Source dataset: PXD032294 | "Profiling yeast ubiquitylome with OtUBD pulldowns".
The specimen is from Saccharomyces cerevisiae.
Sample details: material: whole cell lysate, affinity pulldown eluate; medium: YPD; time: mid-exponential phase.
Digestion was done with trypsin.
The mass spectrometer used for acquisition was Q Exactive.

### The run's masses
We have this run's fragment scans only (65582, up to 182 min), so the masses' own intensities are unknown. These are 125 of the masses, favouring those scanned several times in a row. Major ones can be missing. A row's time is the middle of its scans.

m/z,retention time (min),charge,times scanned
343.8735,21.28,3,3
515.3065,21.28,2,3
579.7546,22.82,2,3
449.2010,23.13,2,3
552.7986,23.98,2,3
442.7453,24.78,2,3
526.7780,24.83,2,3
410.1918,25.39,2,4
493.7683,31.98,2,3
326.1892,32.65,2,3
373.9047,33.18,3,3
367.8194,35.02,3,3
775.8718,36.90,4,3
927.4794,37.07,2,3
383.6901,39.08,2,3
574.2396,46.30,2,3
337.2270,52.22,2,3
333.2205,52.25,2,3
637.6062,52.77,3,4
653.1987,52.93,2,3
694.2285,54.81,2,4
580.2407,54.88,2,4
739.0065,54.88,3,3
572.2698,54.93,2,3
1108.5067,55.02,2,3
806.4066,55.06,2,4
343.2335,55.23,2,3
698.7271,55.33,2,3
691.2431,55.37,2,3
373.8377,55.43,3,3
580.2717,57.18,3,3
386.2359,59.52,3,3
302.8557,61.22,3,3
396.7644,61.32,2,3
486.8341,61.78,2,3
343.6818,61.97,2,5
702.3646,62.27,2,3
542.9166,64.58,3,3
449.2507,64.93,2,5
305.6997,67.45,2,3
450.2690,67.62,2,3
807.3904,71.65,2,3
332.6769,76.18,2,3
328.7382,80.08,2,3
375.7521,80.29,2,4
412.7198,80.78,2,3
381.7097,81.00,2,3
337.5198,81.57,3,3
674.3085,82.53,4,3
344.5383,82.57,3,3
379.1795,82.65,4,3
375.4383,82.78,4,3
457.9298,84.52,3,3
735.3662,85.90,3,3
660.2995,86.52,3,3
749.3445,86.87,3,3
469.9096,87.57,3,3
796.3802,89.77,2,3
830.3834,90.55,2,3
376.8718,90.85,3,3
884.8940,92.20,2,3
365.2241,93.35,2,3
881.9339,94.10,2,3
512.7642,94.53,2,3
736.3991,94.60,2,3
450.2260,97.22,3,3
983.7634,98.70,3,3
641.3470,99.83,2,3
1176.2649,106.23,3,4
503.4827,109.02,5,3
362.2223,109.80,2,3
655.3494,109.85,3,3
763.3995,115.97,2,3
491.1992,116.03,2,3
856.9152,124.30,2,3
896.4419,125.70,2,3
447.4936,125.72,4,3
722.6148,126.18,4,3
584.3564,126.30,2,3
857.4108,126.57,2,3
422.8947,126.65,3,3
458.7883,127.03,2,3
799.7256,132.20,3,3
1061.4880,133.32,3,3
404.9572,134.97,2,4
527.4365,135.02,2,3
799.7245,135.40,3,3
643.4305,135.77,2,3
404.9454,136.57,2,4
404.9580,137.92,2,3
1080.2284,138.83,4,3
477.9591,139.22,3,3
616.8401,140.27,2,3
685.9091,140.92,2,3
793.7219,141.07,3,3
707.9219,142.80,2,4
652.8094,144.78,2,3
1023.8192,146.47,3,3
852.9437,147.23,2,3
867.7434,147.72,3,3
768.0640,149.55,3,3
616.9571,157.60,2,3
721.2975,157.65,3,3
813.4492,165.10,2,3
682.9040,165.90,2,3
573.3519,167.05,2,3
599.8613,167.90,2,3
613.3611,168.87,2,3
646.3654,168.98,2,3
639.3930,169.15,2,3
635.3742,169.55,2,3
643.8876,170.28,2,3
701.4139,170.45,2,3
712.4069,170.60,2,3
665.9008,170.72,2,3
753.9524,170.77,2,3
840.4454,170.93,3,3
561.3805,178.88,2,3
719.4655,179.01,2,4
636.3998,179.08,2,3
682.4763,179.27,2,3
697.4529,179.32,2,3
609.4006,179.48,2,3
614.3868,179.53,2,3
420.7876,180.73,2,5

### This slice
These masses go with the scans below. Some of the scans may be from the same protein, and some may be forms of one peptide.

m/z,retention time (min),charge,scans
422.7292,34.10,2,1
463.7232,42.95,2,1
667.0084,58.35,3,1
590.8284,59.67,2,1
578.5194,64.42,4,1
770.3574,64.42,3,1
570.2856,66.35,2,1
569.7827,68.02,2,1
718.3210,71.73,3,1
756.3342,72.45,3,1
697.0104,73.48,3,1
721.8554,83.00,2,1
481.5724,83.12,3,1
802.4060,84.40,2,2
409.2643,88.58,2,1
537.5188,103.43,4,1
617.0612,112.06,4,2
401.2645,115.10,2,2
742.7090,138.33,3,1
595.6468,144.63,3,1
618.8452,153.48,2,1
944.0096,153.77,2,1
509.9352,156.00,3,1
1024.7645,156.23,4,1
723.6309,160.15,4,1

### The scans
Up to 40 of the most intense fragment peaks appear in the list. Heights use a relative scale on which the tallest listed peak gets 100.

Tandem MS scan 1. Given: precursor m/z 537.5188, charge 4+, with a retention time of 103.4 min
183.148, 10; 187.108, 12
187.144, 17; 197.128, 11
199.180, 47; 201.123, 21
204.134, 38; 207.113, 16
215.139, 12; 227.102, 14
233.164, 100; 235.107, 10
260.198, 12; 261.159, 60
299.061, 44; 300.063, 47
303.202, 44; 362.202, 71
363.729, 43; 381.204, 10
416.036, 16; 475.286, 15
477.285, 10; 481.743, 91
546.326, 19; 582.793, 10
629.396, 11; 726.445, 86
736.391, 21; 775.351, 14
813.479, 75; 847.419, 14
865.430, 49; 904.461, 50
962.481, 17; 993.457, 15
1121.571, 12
Fragment annotation: y2 +GK (204.13), y3 +G (261.16), y4 +T (362.20), y5 +I (475.29), y6 +A (546.33), b6 (775.35), b8 +AF (993.46), b9 +K (1121.57), y2-NH3 (187.11)
Sequence: YWRDPGAFKEYSTAITGGK (confidence 0.90)

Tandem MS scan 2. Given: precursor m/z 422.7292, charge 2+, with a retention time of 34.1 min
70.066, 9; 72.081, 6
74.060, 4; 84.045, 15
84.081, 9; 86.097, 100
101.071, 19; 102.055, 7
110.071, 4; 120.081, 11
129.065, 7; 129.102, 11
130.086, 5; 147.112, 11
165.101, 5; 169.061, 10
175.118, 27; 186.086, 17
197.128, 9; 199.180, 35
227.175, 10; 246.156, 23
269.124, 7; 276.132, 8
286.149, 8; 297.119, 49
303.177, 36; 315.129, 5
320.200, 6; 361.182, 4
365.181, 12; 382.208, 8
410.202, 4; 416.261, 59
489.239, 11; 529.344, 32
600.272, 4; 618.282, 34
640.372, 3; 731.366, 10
Fragment annotation: y1 +R (175.12), y2 +A (246.16), y3 +D (361.18), y4 +Q (489.24), y5 +E (618.28), y6 +L (731.37), b2 +LL (227.18), y5-H2O (600.27), a2 (199.18), internal-QDA (315.13), imm(E-H2O) (84.05), imm(L/I) (86.10), imm(Q) (101.07), imm(E) (102.06)
Sequence: LLEQDAR (confidence 0.99)

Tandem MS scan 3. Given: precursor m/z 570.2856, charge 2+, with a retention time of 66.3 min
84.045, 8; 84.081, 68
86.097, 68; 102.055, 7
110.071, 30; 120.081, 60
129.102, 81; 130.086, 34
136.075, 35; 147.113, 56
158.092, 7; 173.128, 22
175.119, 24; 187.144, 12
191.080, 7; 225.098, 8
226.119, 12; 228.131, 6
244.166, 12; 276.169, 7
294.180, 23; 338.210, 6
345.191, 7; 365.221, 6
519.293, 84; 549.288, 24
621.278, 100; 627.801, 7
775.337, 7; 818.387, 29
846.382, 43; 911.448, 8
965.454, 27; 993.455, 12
Fragment annotation: y1 +K (147.11), y2 +F (294.18), y3 +A (365.22), y5 +PG (519.29), b4 (621.28), b7 +PGA (846.38), b8 +F (993.46), y1-H2O (129.10), y1-NH3 (130.09), y2-H2O (276.17), internal-PGA (226.12), imm(K-NH3) (84.08), imm(F) (120.08), imm(Y) (136.08)
Sequence: YWRDPGAFK (confidence 0.99)

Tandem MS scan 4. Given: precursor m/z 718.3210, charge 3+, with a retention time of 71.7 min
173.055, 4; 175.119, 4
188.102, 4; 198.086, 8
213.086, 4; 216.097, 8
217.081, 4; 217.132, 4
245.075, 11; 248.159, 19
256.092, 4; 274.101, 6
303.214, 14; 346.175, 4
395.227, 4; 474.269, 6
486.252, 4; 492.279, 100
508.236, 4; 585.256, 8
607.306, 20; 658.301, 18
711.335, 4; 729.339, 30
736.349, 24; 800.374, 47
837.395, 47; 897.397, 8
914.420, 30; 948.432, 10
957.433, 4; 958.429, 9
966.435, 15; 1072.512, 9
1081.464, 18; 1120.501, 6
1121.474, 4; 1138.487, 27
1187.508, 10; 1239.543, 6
Fragment annotation: y2 +TK (248.16), y3 +F (395.23), y4 +P (492.28), y5 +D (607.31), y6 +E (736.35), y7 +T (837.40), y8 +E (966.44), y9 +D (1081.46), y10 +G (1138.49), y11 +T (1239.54), b4 (486.25), b6 +GD (658.30), b7 +A (729.34), b8 +A (800.37), b9 +N (914.42), b10^2 +T (508.24), b12 +GD (1187.51), y4-H2O (474.27), y8-H2O (948.43), b9-NH3 (897.40), b12-H2O^2 (585.26), internal-GD (173.06), internal-NT-CO (188.10), internal-NT-H2O (198.09), internal-DP (213.09), internal-NT (216.10), internal-DE-CO (217.08), internal-DE (245.08), internal-TGD-H2O (256.09), internal-TGD (274.10), internal-PFT (346.18)
Sequence: KLDEGDAANTGDETEDPFTK (confidence 0.99)

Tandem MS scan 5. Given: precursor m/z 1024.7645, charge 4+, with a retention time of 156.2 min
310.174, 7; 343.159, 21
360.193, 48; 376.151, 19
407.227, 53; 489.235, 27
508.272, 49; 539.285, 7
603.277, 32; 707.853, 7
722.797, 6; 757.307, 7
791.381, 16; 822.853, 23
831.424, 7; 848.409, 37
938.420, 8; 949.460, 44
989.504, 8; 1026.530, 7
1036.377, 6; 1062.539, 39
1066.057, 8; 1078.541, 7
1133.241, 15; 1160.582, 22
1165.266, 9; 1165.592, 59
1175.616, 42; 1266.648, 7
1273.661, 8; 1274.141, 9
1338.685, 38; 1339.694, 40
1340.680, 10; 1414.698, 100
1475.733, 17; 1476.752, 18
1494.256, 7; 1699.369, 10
Fragment annotation: y2 +YK (310.17), y3 +P (407.23), y4 +T (508.27), y7 +PAD (791.38), y8 +G (848.41), y9 +T (949.46), y10 +I (1062.54), y11 +I (1175.62), y12 +Y (1338.69), y13 +H (1475.73), y30^3 (1165.27), b3 +LM(ox)V (360.19), b4 +E (489.24), b5 +N (603.28), b11-NH3 (1266.65), internal-VEN (343.16), internal-M(ox)VE (376.15), y12 iso1 (1339.69)
Sequence: LM(ox)VENPPPYILARPNEDNILEWHYIITGPADTPYK (confidence 0.90)

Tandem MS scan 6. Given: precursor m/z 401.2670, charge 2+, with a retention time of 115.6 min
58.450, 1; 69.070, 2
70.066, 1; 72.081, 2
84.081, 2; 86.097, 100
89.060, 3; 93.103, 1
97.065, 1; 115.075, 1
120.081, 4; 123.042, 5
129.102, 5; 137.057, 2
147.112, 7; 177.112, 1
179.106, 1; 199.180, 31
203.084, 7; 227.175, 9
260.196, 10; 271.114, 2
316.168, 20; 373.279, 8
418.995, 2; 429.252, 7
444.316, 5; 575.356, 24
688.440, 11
Fragment annotation: y1 +K (147.11), y2 +L (260.20), y3 +L (373.28), y4 +A (444.32), y5 +M (575.36), y6 +L (688.44), b2 +IL (227.18), b4 +MA (429.25), y1-H2O (129.10), a2 (199.18), internal-MA (203.08), internal-LMA (316.17), imm(K-NH3) (84.08), imm(L/I) (86.10)
Sequence: ILMALLK (confidence 0.99)

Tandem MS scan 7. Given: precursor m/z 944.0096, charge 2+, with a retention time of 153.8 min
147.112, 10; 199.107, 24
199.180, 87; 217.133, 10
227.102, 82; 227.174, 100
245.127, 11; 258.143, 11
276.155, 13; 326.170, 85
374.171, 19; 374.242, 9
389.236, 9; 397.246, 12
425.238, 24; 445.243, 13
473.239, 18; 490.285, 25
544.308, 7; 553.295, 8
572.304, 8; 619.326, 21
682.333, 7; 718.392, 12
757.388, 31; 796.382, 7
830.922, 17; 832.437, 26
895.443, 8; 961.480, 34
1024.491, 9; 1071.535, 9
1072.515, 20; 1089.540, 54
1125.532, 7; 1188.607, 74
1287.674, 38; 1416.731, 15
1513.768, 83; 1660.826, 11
Fragment annotation: y1 +K (147.11), y2 +E (276.16), y3 +L (389.24), y4 +T (490.29), y5 +E (619.33), y6 +V (718.39), y7 +N (832.44), y8 +E (961.48), y9 +Q (1089.54), y10 +V (1188.61), y11 +V (1287.67), y13 +PE (1513.77), y13^2 (757.39), y14 +F (1660.83), y14^2 (830.92), b2 +LI (227.17), b3 +F (374.24), y2-H2O (258.14), y9-H2O (1071.54), y9-NH3 (1072.52), a2 (199.18), internal-PE-CO (199.11), internal-FP-CO (217.13), internal-PE (227.10), internal-FP (245.13), internal-PEV (326.17), internal-FPE (374.17), internal-PEVV (425.24), internal-FPEV (473.24), internal-PEVVQ (553.30), internal-PEVVQE (682.33)
Sequence: LIFPEVVQENVETLEK (confidence 0.99)

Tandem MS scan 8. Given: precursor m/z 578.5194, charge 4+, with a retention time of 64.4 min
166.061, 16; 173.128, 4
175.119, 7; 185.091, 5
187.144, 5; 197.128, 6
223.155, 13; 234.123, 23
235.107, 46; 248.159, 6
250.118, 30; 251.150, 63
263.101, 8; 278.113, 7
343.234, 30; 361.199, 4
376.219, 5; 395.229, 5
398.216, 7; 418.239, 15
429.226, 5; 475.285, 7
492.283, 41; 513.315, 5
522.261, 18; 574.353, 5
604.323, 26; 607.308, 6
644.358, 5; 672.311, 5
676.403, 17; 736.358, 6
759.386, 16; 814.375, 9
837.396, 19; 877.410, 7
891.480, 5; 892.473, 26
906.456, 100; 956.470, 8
Fragment annotation: y2 +TK (248.16), y3 +F (395.23), y4 +P (492.28), y5 +D (607.31), y6 +E (736.36), y7 +T (837.40), b4 (513.32), b9 (956.47), b13^2 (672.31)
Sequence: RKLDEGDAANTGDETEDPFTK picked at isotope +2 (confidence 0.90)

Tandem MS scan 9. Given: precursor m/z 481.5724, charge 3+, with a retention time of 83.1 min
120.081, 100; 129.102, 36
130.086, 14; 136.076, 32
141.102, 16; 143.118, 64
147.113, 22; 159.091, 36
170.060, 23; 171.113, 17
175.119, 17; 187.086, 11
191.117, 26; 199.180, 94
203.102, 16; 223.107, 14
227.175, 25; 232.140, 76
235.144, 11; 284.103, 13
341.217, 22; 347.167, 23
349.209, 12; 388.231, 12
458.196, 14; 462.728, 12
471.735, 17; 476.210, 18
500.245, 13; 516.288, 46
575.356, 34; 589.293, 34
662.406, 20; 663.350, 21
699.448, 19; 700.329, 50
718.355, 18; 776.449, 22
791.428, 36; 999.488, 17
Fragment annotation: y1 +R (175.12), y3 +NV (388.23), y4 +Q (516.29), y5 +F (663.35), imm(F) (120.08), imm(Y) (136.08)
Sequence: NSISYNTFQNVR (confidence 0.90)

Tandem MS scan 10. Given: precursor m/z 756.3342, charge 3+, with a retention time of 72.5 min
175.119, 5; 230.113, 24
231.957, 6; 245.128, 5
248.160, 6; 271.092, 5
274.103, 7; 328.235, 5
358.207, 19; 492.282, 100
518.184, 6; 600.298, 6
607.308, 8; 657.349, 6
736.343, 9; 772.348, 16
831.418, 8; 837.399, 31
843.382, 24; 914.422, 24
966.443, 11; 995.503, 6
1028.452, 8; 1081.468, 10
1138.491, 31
Against scan 4, this peptide measures about 114.04 Da heavier. The peaks in common include that scan's y2, y4, y5, y7, y8, y9 and y10. Shifted by that mass: that scan's b7 to 843.38, b9 to 1028.45.
Fragment annotation: y2 +TK (248.16), y4 +PF (492.28), y5 +D (607.31), y7 +TE (837.40), y8 +E (966.44), y9 +D (1081.47), y10 +G (1138.49), b7 (843.38), b9 +AN (1028.45), internal-PF (245.13), internal-TGD (274.10)
Sequence: K(glut)LDEGDAANTGDETEDPFTK (confidence 0.55)

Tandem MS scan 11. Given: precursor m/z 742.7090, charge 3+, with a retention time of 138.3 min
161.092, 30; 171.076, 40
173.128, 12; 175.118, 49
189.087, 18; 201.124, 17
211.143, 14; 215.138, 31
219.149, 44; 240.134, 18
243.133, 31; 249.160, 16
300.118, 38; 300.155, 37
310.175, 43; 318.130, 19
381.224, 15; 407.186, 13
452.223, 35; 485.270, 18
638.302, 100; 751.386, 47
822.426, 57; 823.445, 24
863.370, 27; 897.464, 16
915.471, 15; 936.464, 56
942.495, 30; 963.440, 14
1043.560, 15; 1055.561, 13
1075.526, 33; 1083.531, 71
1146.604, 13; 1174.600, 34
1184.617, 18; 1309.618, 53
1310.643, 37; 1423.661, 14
Fragment annotation: y1 +R (175.12), y3 +NY (452.22), y4 +W (638.30), y5 +I (751.39), y6 +A (822.43), y7 +N (936.46), y8 +F (1083.53), y10 +PE (1309.62), y11 +N (1423.66), y14^2 +LEK (897.46), b2 +TS (189.09), b3 +E (318.13), b8 (915.47), b2-H2O (171.08), b3-H2O (300.12), a2 (161.09), internal-EL-CO (215.14), internal-EL (243.13), internal-LEKN (485.27)
Sequence: TSELLEKNPEFNAIWNYR picked at isotope +2 (confidence 0.99)

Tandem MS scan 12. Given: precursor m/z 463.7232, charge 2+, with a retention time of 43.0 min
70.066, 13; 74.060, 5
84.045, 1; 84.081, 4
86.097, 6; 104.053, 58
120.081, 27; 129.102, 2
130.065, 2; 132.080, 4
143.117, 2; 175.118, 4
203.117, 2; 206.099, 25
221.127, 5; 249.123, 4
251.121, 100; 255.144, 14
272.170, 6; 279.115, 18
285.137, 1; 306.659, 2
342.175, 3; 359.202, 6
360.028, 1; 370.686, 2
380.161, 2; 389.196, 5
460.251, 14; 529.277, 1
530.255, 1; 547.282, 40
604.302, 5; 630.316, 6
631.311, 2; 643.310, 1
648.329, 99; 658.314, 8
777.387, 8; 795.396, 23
Fragment annotation: y1 +R (175.12), y2 +P (272.17), y3 +S (359.20), y4 +T (460.25), y5 +S (547.28), y6 +T (648.33), y7 +F (795.40), b2 +MF (279.12), b3 +T (380.16), y2-NH3 (255.14), y3-NH3 (342.18), y5-NH3 (530.26), y6-H2O (630.32), y7-H2O (777.39), y7-H2O^2 (389.20), a2 (251.12), internal-FT-CO (221.13), internal-FT (249.12), imm(P) (70.07), imm(T) (74.06), imm(M) (104.05), imm(F) (120.08)
Sequence: MFTSTSPR (confidence 0.99)

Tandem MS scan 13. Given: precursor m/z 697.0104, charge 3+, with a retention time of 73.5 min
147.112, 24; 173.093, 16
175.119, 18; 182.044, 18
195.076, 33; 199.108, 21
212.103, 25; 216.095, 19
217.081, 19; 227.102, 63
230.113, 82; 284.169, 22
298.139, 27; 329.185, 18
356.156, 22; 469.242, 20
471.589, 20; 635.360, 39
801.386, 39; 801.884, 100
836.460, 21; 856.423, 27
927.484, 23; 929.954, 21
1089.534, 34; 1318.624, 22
Fragment annotation: y1 +K (147.11), y2 +H (284.17), y5 +HTL (635.36), y8 +YYQ (1089.53), y13^2 (801.39), y16^2 +GSL (929.95), b2 +TQ (230.11), b2-H2O (212.10), b4-H2O (356.16), b5-H2O (469.24), internal-PE-CO (199.11), internal-SQ (216.10), internal-PE (227.10), internal-PEA (298.14), y13^2 iso1 (801.88)
Sequence: TQGSLPEASQYYQHTLHK picked at isotope +1 (confidence 0.90)

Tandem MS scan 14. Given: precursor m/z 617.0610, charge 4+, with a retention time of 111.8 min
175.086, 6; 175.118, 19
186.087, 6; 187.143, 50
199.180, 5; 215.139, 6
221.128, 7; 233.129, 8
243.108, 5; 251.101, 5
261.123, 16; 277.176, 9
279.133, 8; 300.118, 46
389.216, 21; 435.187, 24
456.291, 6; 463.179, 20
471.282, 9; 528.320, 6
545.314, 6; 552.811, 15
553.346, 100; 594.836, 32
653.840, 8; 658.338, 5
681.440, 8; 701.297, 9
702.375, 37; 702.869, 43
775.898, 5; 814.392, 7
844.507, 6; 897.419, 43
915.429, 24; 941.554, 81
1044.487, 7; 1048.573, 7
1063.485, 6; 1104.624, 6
Fragment annotation: y1 +R (175.12), y4 +PAI (456.29), y5 +P (553.35), y5^2 (277.18), y6 +K (681.44), y7 +Y (844.51), y8 +P (941.55), y8^2 (471.28), y9 +Y (1104.62), y9^2 (552.81), y11^2 +SD (653.84), y12^2 +P (702.38), y13^2 +F (775.90), b3 +GGQ (243.11), b7 (701.30), b8 +L (814.39), b9 +T (915.43), b9-H2O (897.42), b10-H2O (1044.49), internal-GQ (186.09), internal-TL-CO (187.14), internal-TL (215.14), internal-YP-CO (233.13), internal-YP (261.12), internal-PSD (300.12), internal-PYK (389.22), internal-PSDY (463.18)
Sequence: GGQYHGTLTFPSDYPYKPPAIR (confidence 0.99)

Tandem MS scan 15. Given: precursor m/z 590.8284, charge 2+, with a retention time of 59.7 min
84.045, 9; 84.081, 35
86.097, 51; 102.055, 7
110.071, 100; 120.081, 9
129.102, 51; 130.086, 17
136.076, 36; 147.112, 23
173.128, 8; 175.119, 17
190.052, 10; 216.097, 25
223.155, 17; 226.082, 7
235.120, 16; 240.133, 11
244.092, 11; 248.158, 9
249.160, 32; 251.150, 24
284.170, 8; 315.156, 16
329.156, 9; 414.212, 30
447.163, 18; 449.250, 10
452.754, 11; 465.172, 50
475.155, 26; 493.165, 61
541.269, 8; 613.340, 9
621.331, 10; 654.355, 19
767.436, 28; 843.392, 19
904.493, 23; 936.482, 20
Fragment annotation: y1 +K (147.11), y2 +H (284.17), y4 +EQ (541.27), y5 +L (654.36), y6 +L (767.44), y7 +H (904.49), y7^2 (452.75), b3 +YLH (414.21), b7^2 (449.25), y1-H2O (129.10), y1-NH3 (130.09), a2 (249.16), internal-LH-CO (223.16), internal-LH (251.15), imm(E-H2O) (84.05), imm(K-NH3) (84.08), imm(L/I) (86.10), imm(E) (102.06), imm(H) (110.07), imm(Y) (136.08)
Sequence: YLHLLEQHK (confidence 0.99)

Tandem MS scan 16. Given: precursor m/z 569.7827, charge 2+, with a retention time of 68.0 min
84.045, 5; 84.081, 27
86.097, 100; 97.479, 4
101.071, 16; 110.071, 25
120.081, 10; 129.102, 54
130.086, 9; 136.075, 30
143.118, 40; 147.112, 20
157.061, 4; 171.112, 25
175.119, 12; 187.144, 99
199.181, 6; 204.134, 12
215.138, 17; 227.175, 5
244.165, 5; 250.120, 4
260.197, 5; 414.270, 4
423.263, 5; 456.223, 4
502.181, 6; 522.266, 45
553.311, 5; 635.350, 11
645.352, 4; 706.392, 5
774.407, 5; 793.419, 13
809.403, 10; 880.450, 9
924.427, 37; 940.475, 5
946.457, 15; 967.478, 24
Fragment annotation: y1 +K (147.11), y2 +L (260.20), y3 +Y (423.26), y6 +EQE (809.40), y7 +D (924.43), b2 +TL (215.14), y1-H2O (129.10), y1-NH3 (130.09), a2 (187.14), internal-DEQE (502.18), imm(E-H2O) (84.05), imm(K-NH3) (84.08), imm(L/I) (86.10), imm(Q) (101.07), imm(Y) (136.08)
Sequence: TLDEQEYLK (confidence 0.99)

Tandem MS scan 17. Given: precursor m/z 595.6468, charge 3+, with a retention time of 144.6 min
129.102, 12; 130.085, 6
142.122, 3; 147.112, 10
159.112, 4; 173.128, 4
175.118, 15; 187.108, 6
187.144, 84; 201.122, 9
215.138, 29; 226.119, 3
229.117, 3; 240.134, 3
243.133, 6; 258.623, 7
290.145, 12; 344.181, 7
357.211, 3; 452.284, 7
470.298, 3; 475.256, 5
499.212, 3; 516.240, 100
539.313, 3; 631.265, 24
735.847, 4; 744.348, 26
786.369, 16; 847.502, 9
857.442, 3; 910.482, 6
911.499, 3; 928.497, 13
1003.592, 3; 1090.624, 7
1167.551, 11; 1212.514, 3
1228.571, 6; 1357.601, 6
Fragment annotation: y1 +R (175.12), y2 +D (290.15), y4 +PE (516.24), y4^2 (258.62), y5 +D (631.27), y6 +L (744.35), y7 +I (857.44), b3 +EKV (357.21), b4 +I (470.30), b8 (928.50), y4-NH3 (499.21), b2-H2O (240.13), b4-H2O (452.28), b5-H2O (539.31), b8-H2O (910.48), internal-IS-CO (173.13), internal-IS (201.12), internal-LE-CO (215.14), internal-LD (229.12), internal-LE (243.13)
Sequence: EKVISLEEILDPEDR (confidence 0.99)

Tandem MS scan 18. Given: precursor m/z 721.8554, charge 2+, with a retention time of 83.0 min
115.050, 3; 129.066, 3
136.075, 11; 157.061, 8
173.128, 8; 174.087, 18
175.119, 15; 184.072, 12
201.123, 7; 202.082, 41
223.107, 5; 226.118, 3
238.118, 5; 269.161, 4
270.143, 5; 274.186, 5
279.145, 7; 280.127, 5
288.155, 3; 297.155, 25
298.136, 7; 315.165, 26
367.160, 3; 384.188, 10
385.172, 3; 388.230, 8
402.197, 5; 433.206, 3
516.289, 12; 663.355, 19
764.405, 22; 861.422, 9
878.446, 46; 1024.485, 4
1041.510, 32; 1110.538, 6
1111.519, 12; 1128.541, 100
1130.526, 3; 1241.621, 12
The same neutral mass as scan 9, in a different charge state and at about the same time. Recurring here: scan 9's y1, y3, y4 and y5.
Fragment annotation: y1 +R (175.12), y2 +V (274.19), y3 +N (388.23), y4 +Q (516.29), y5 +F (663.36), y6 +T (764.41), y7 +N (878.45), y8 +Y (1041.51), y9 +S (1128.54), y10 +I (1241.62), b2 +NS (202.08), b3 +I (315.17), b4 +S (402.20), y7-NH3 (861.42), y8-NH3 (1024.49), y9-H2O (1110.54), y9-NH3 (1111.52), b2-H2O (184.07), b3-H2O (297.16), b3-NH3 (298.14), b4-H2O (384.19), b4-NH3 (385.17), a2 (174.09), internal-SI-CO (173.13), internal-SI (201.12), internal-SIS-H2O (270.14), internal-SIS (288.16), imm(Y) (136.08)
Sequence: NSISYNTFQNVR (confidence 0.99)

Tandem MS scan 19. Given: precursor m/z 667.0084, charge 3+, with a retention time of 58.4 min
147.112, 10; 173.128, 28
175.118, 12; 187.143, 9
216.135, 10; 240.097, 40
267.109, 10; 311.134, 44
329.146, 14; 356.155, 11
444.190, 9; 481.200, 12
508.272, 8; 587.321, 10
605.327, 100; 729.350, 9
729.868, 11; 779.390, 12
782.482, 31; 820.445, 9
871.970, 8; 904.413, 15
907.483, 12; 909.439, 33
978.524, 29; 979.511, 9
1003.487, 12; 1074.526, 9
Fragment annotation: y1 +K (147.11), y4 +PTY (508.27), y5 +P (605.33), y7 +SK (820.45), y8 +S (907.48), y9 +A (978.52), y13^2 (729.87), y14^2 +V (779.39), b3 +EQA (329.15), y5-H2O (587.32), b2-H2O (240.10), b3-H2O (311.13), b8-H2O (904.41), b9-H2O (1003.49), b10-H2O (1074.53), internal-SK (216.14), internal-HE (267.11), internal-VHED (481.20)
Sequence: EQAIVHEDVASSKPPTYK (confidence 0.99)

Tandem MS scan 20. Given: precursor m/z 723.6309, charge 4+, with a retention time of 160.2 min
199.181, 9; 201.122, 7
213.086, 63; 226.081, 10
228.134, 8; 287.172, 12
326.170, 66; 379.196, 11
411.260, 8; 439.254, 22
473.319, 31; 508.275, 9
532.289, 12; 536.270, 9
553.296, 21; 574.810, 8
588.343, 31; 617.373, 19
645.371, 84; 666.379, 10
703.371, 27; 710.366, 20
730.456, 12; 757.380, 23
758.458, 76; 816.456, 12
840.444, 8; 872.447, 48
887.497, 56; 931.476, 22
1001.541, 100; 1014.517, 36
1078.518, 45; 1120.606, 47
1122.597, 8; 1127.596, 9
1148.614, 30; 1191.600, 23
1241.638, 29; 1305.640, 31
Fragment annotation: y4 (473.32), y5 +D (588.34), y6 +D (703.37), y7 +L (816.46), y8 +D (931.48), y9 +M(ox) (1078.52), y10 +I (1191.60), y11 +N (1305.64), y15^2 (872.45), b4 (532.29), b5 +L (645.37), b6 +I (758.46), b7 +E (887.50), b8 +N (1001.54), b9 +F (1148.61), b9^2 (574.81), y9-CH4SO (1014.52), a5 (617.37), a6 (730.46), a9 (1120.61), internal-PD (213.09), internal-IN (228.13), internal-PDI (326.17), internal-PDII (439.25), internal-PDIIN (553.30), internal-PDIINI (666.38)
Sequence: VREFLIENFPDIINIM(ox)DLDDAVKR (confidence 0.99)

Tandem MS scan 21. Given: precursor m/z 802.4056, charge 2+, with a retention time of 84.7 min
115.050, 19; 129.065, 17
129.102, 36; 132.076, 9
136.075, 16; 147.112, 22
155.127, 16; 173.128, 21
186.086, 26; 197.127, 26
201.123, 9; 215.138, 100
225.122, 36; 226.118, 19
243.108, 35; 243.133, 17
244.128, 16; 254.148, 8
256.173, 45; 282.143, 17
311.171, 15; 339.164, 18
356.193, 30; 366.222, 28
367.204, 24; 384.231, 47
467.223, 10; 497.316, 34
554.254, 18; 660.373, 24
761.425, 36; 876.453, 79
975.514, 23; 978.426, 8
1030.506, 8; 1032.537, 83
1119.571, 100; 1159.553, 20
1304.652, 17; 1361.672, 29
Fragment annotation: y1 +K (147.11), y8 (1030.51), y9 +E (1159.55), b2 +SL (201.12), b8 (978.43), y1-H2O (129.10), a2 (173.13), imm(Y) (136.08)
Sequence: SLDKEEFEYTTIK picked at isotope +1 (confidence 0.75)

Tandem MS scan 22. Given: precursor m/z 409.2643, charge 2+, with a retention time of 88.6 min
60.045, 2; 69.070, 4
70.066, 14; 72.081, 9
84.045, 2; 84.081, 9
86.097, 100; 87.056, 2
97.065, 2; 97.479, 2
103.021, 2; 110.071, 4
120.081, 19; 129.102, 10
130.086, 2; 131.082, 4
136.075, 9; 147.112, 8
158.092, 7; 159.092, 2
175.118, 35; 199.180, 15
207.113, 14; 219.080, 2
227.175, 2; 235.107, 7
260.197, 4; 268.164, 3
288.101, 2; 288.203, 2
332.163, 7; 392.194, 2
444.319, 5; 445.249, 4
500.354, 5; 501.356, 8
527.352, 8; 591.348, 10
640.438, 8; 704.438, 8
Compared with scan 6, this peptide measures about 15.99 Da heavier. Recurring here: that scan's b2, y1, y2 and y4. Shifted by that mass: that scan's b4 to 445.25, y5 to 591.35, y6 to 704.44.
Fragment annotation: y1 +K (147.11), y2 +L (260.20), y4 +AL (444.32), y5 +M(ox) (591.35), y6 +L (704.44), b2 +IL (227.18), b4 +M(ox)A (445.25), y1-H2O (129.10), y1-NH3 (130.09), y5-CH4SO (527.35), y6-CH4SO (640.44), a2 (199.18), internal-M(ox)A (219.08), internal-LM(ox)A (332.16), imm(K-NH3) (84.08), imm(L/I) (86.10)
Sequence: ILM(ox)ALLK (confidence 0.99)

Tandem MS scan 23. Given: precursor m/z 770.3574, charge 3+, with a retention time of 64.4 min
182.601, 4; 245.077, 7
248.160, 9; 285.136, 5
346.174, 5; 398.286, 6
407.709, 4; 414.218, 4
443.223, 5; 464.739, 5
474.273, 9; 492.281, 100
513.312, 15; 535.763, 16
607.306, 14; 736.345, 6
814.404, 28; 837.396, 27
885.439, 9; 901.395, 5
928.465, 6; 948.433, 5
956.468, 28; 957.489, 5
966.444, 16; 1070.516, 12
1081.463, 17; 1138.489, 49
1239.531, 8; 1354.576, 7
Compared with scan 4, this peptide measures about 156.11 Da heavier. The peaks in common include scan 4's y4, y5, y6, y7, y8, y9, y10 and y11. Moved by the same mass: that scan's b6 to 814.40 (b7 here), b7 to 885.44 (b8 here), b8 to 956.47 (b9 here), b9 to 1070.52 (b10 here).
Fragment annotation: y2 +TK (248.16), y4 +PF (492.28), y5 +D (607.31), y6 +E (736.35), y7 +T (837.40), y8 +E (966.44), y9 +D (1081.46), y10 +G (1138.49), y11 +T (1239.53), b3 +RKL (398.29), b4 +D (513.31), b7 +EGD (814.40), b7^2 (407.71), b8 +A (885.44), b8^2 (443.22), b9 +A (956.47), b10 +N (1070.52), b10^2 (535.76), y4-H2O (474.27), y8-H2O (948.43), internal-DE (245.08), internal-PFT (346.17)
Sequence: RKLDEGDAANTGDETEDPFTK (confidence 0.99)

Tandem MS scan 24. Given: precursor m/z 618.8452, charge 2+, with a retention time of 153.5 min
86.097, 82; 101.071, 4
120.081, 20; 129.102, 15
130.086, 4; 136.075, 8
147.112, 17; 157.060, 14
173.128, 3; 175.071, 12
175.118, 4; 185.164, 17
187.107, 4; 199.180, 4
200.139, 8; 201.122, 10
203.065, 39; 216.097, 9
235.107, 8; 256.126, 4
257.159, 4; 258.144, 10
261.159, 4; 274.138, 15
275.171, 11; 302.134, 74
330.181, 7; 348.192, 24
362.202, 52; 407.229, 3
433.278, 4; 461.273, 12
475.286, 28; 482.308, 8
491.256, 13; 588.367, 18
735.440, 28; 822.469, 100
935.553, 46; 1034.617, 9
Fragment annotation: y1 +K (147.11), y2 +Q (275.17), y3 +S (362.20), y4 +L (475.29), y5 +L (588.37), y6 +F (735.44), y7 +S (822.47), y8 +I (935.55), y9 +V (1034.62), b2 +SD (203.07), b3 +V (302.13), y1-H2O (129.10), y1-NH3 (130.09), y2-H2O (257.16), y2-NH3 (258.14), a2 (175.07), a3 (274.14), internal-IS-CO (173.13), internal-IS (201.12), internal-SQ (216.10), internal-SF (235.11), internal-FL (261.16), internal-ISF-H2O (330.18), internal-ISF (348.19), internal-ISFL (461.27), imm(L/I) (86.10), imm(Q) (101.07), imm(F) (120.08)
Sequence: SDVISFLLSQK (confidence 0.99)

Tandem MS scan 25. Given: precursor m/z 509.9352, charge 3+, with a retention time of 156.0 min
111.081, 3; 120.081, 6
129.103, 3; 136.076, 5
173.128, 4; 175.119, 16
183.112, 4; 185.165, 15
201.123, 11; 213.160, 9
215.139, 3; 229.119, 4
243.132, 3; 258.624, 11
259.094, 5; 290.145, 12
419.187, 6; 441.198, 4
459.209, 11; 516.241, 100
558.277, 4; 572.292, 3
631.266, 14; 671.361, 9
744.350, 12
Against scan 17, this peptide measures about 257.13 Da lighter. Recurring here: scan 17's y1, y2, y4, y4^2, y5 and y6. Shifted by that mass: that scan's b4 to 213.16 (b2 here), b8 to 671.36 (b6 here).
Fragment annotation: y1 +R (175.12), y2 +D (290.15), y3 +E (419.19), y4 +P (516.24), y4^2 (258.62), y5 +D (631.27), y6 +L (744.35), b2 +VI (213.16), b6 (671.36), a2 (185.17), internal-IS-CO (173.13), internal-IS-H2O (183.11), internal-IS (201.12), internal-LE-CO (215.14), internal-LD (229.12), internal-LE (243.13), internal-EE (259.09), internal-SLEE (459.21)
Sequence: VISLEEILDPEDR (confidence 0.99)

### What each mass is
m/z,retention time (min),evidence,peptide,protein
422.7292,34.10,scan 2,LLEQDAR,BET4
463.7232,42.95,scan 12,MFTSTSPR,DIP5
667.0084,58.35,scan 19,EQAIVHEDVASSKPPTYK,OSH2
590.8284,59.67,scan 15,YLHLLEQHK,BET4
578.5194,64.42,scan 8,RKLDEGDAANTGDETEDPFTK picked at isotope +2,UBC6
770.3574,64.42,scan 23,RKLDEGDAANTGDETEDPFTK,UBC6
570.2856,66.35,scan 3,YWRDPGAFK,DIP5
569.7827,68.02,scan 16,TLDEQEYLK,BET4
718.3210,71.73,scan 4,KLDEGDAANTGDETEDPFTK,UBC6
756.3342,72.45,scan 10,K(glut)LDEGDAANTGDETEDPFTK (uncertain),"UBC6, if the peptide is right"
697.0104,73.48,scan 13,TQGSLPEASQYYQHTLHK picked at isotope +1,OSH2
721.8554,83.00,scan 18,NSISYNTFQNVR,UBC6
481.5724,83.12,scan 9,NSISYNTFQNVR,UBC6
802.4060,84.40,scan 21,SLDKEEFEYTTIK picked at isotope +1 (uncertain),"BET4, if the peptide is right"
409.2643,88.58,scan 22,ILM(ox)ALLK,BNA4
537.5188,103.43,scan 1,YWRDPGAFKEYSTAITGGK,DIP5
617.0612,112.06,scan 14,GGQYHGTLTFPSDYPYKPPAIR,UBC6
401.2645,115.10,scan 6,ILMALLK,BNA4
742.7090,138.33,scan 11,TSELLEKNPEFNAIWNYR picked at isotope +2,BET4
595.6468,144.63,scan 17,EKVISLEEILDPEDR,UBC6
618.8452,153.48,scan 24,SDVISFLLSQK,OSH2
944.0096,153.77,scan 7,LIFPEVVQENVETLEK,UBC6
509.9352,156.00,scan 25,VISLEEILDPEDR,UBC6
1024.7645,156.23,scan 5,LM(ox)VENPPPYILARPNEDNILEWHYIITGPADTPYK,UBC6
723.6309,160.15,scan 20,VREFLIENFPDIINIM(ox)DLDDAVKR,BNA4

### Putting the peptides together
- Scans 1, 3 and 12: 3 peptides of Dicarboxylic amino acid permease (DIP5, P53388). These scans cover residues 8-15 and 262-280 of its 608 residues.
- Scans 2, 11, 15 and 16: 4 peptides of Geranylgeranyl transferase type-2 subunit alpha (BET4, Q00618). These scans cover residues 52-69, 134-140, 244-252 and 319-327 of its 327 residues. Scan 21 may belong here too.
- Scans 4, 5, 7, 8, 9, 14, 17, 18, 23 and 25: 8 peptides of Ubiquitin-conjugating enzyme E2 6 (UBC6, P33296). These scans cover residues 16-72, 138-149, 152-188 and 192-206 of its 250 residues. Scan 10 may belong here too.
- Scans 6, 20 and 22: 2 peptides of Kynurenine 3-monooxygenase (BNA4, P38169). These scans cover residues 262-285 and 336-342 of its 460 residues.
- Scans 13, 19 and 24: 3 peptides of Oxysterol-binding protein homolog 2 (OSH2, Q12451). These scans cover residues 120-130, 276-293 and 419-436 of its 1283 residues.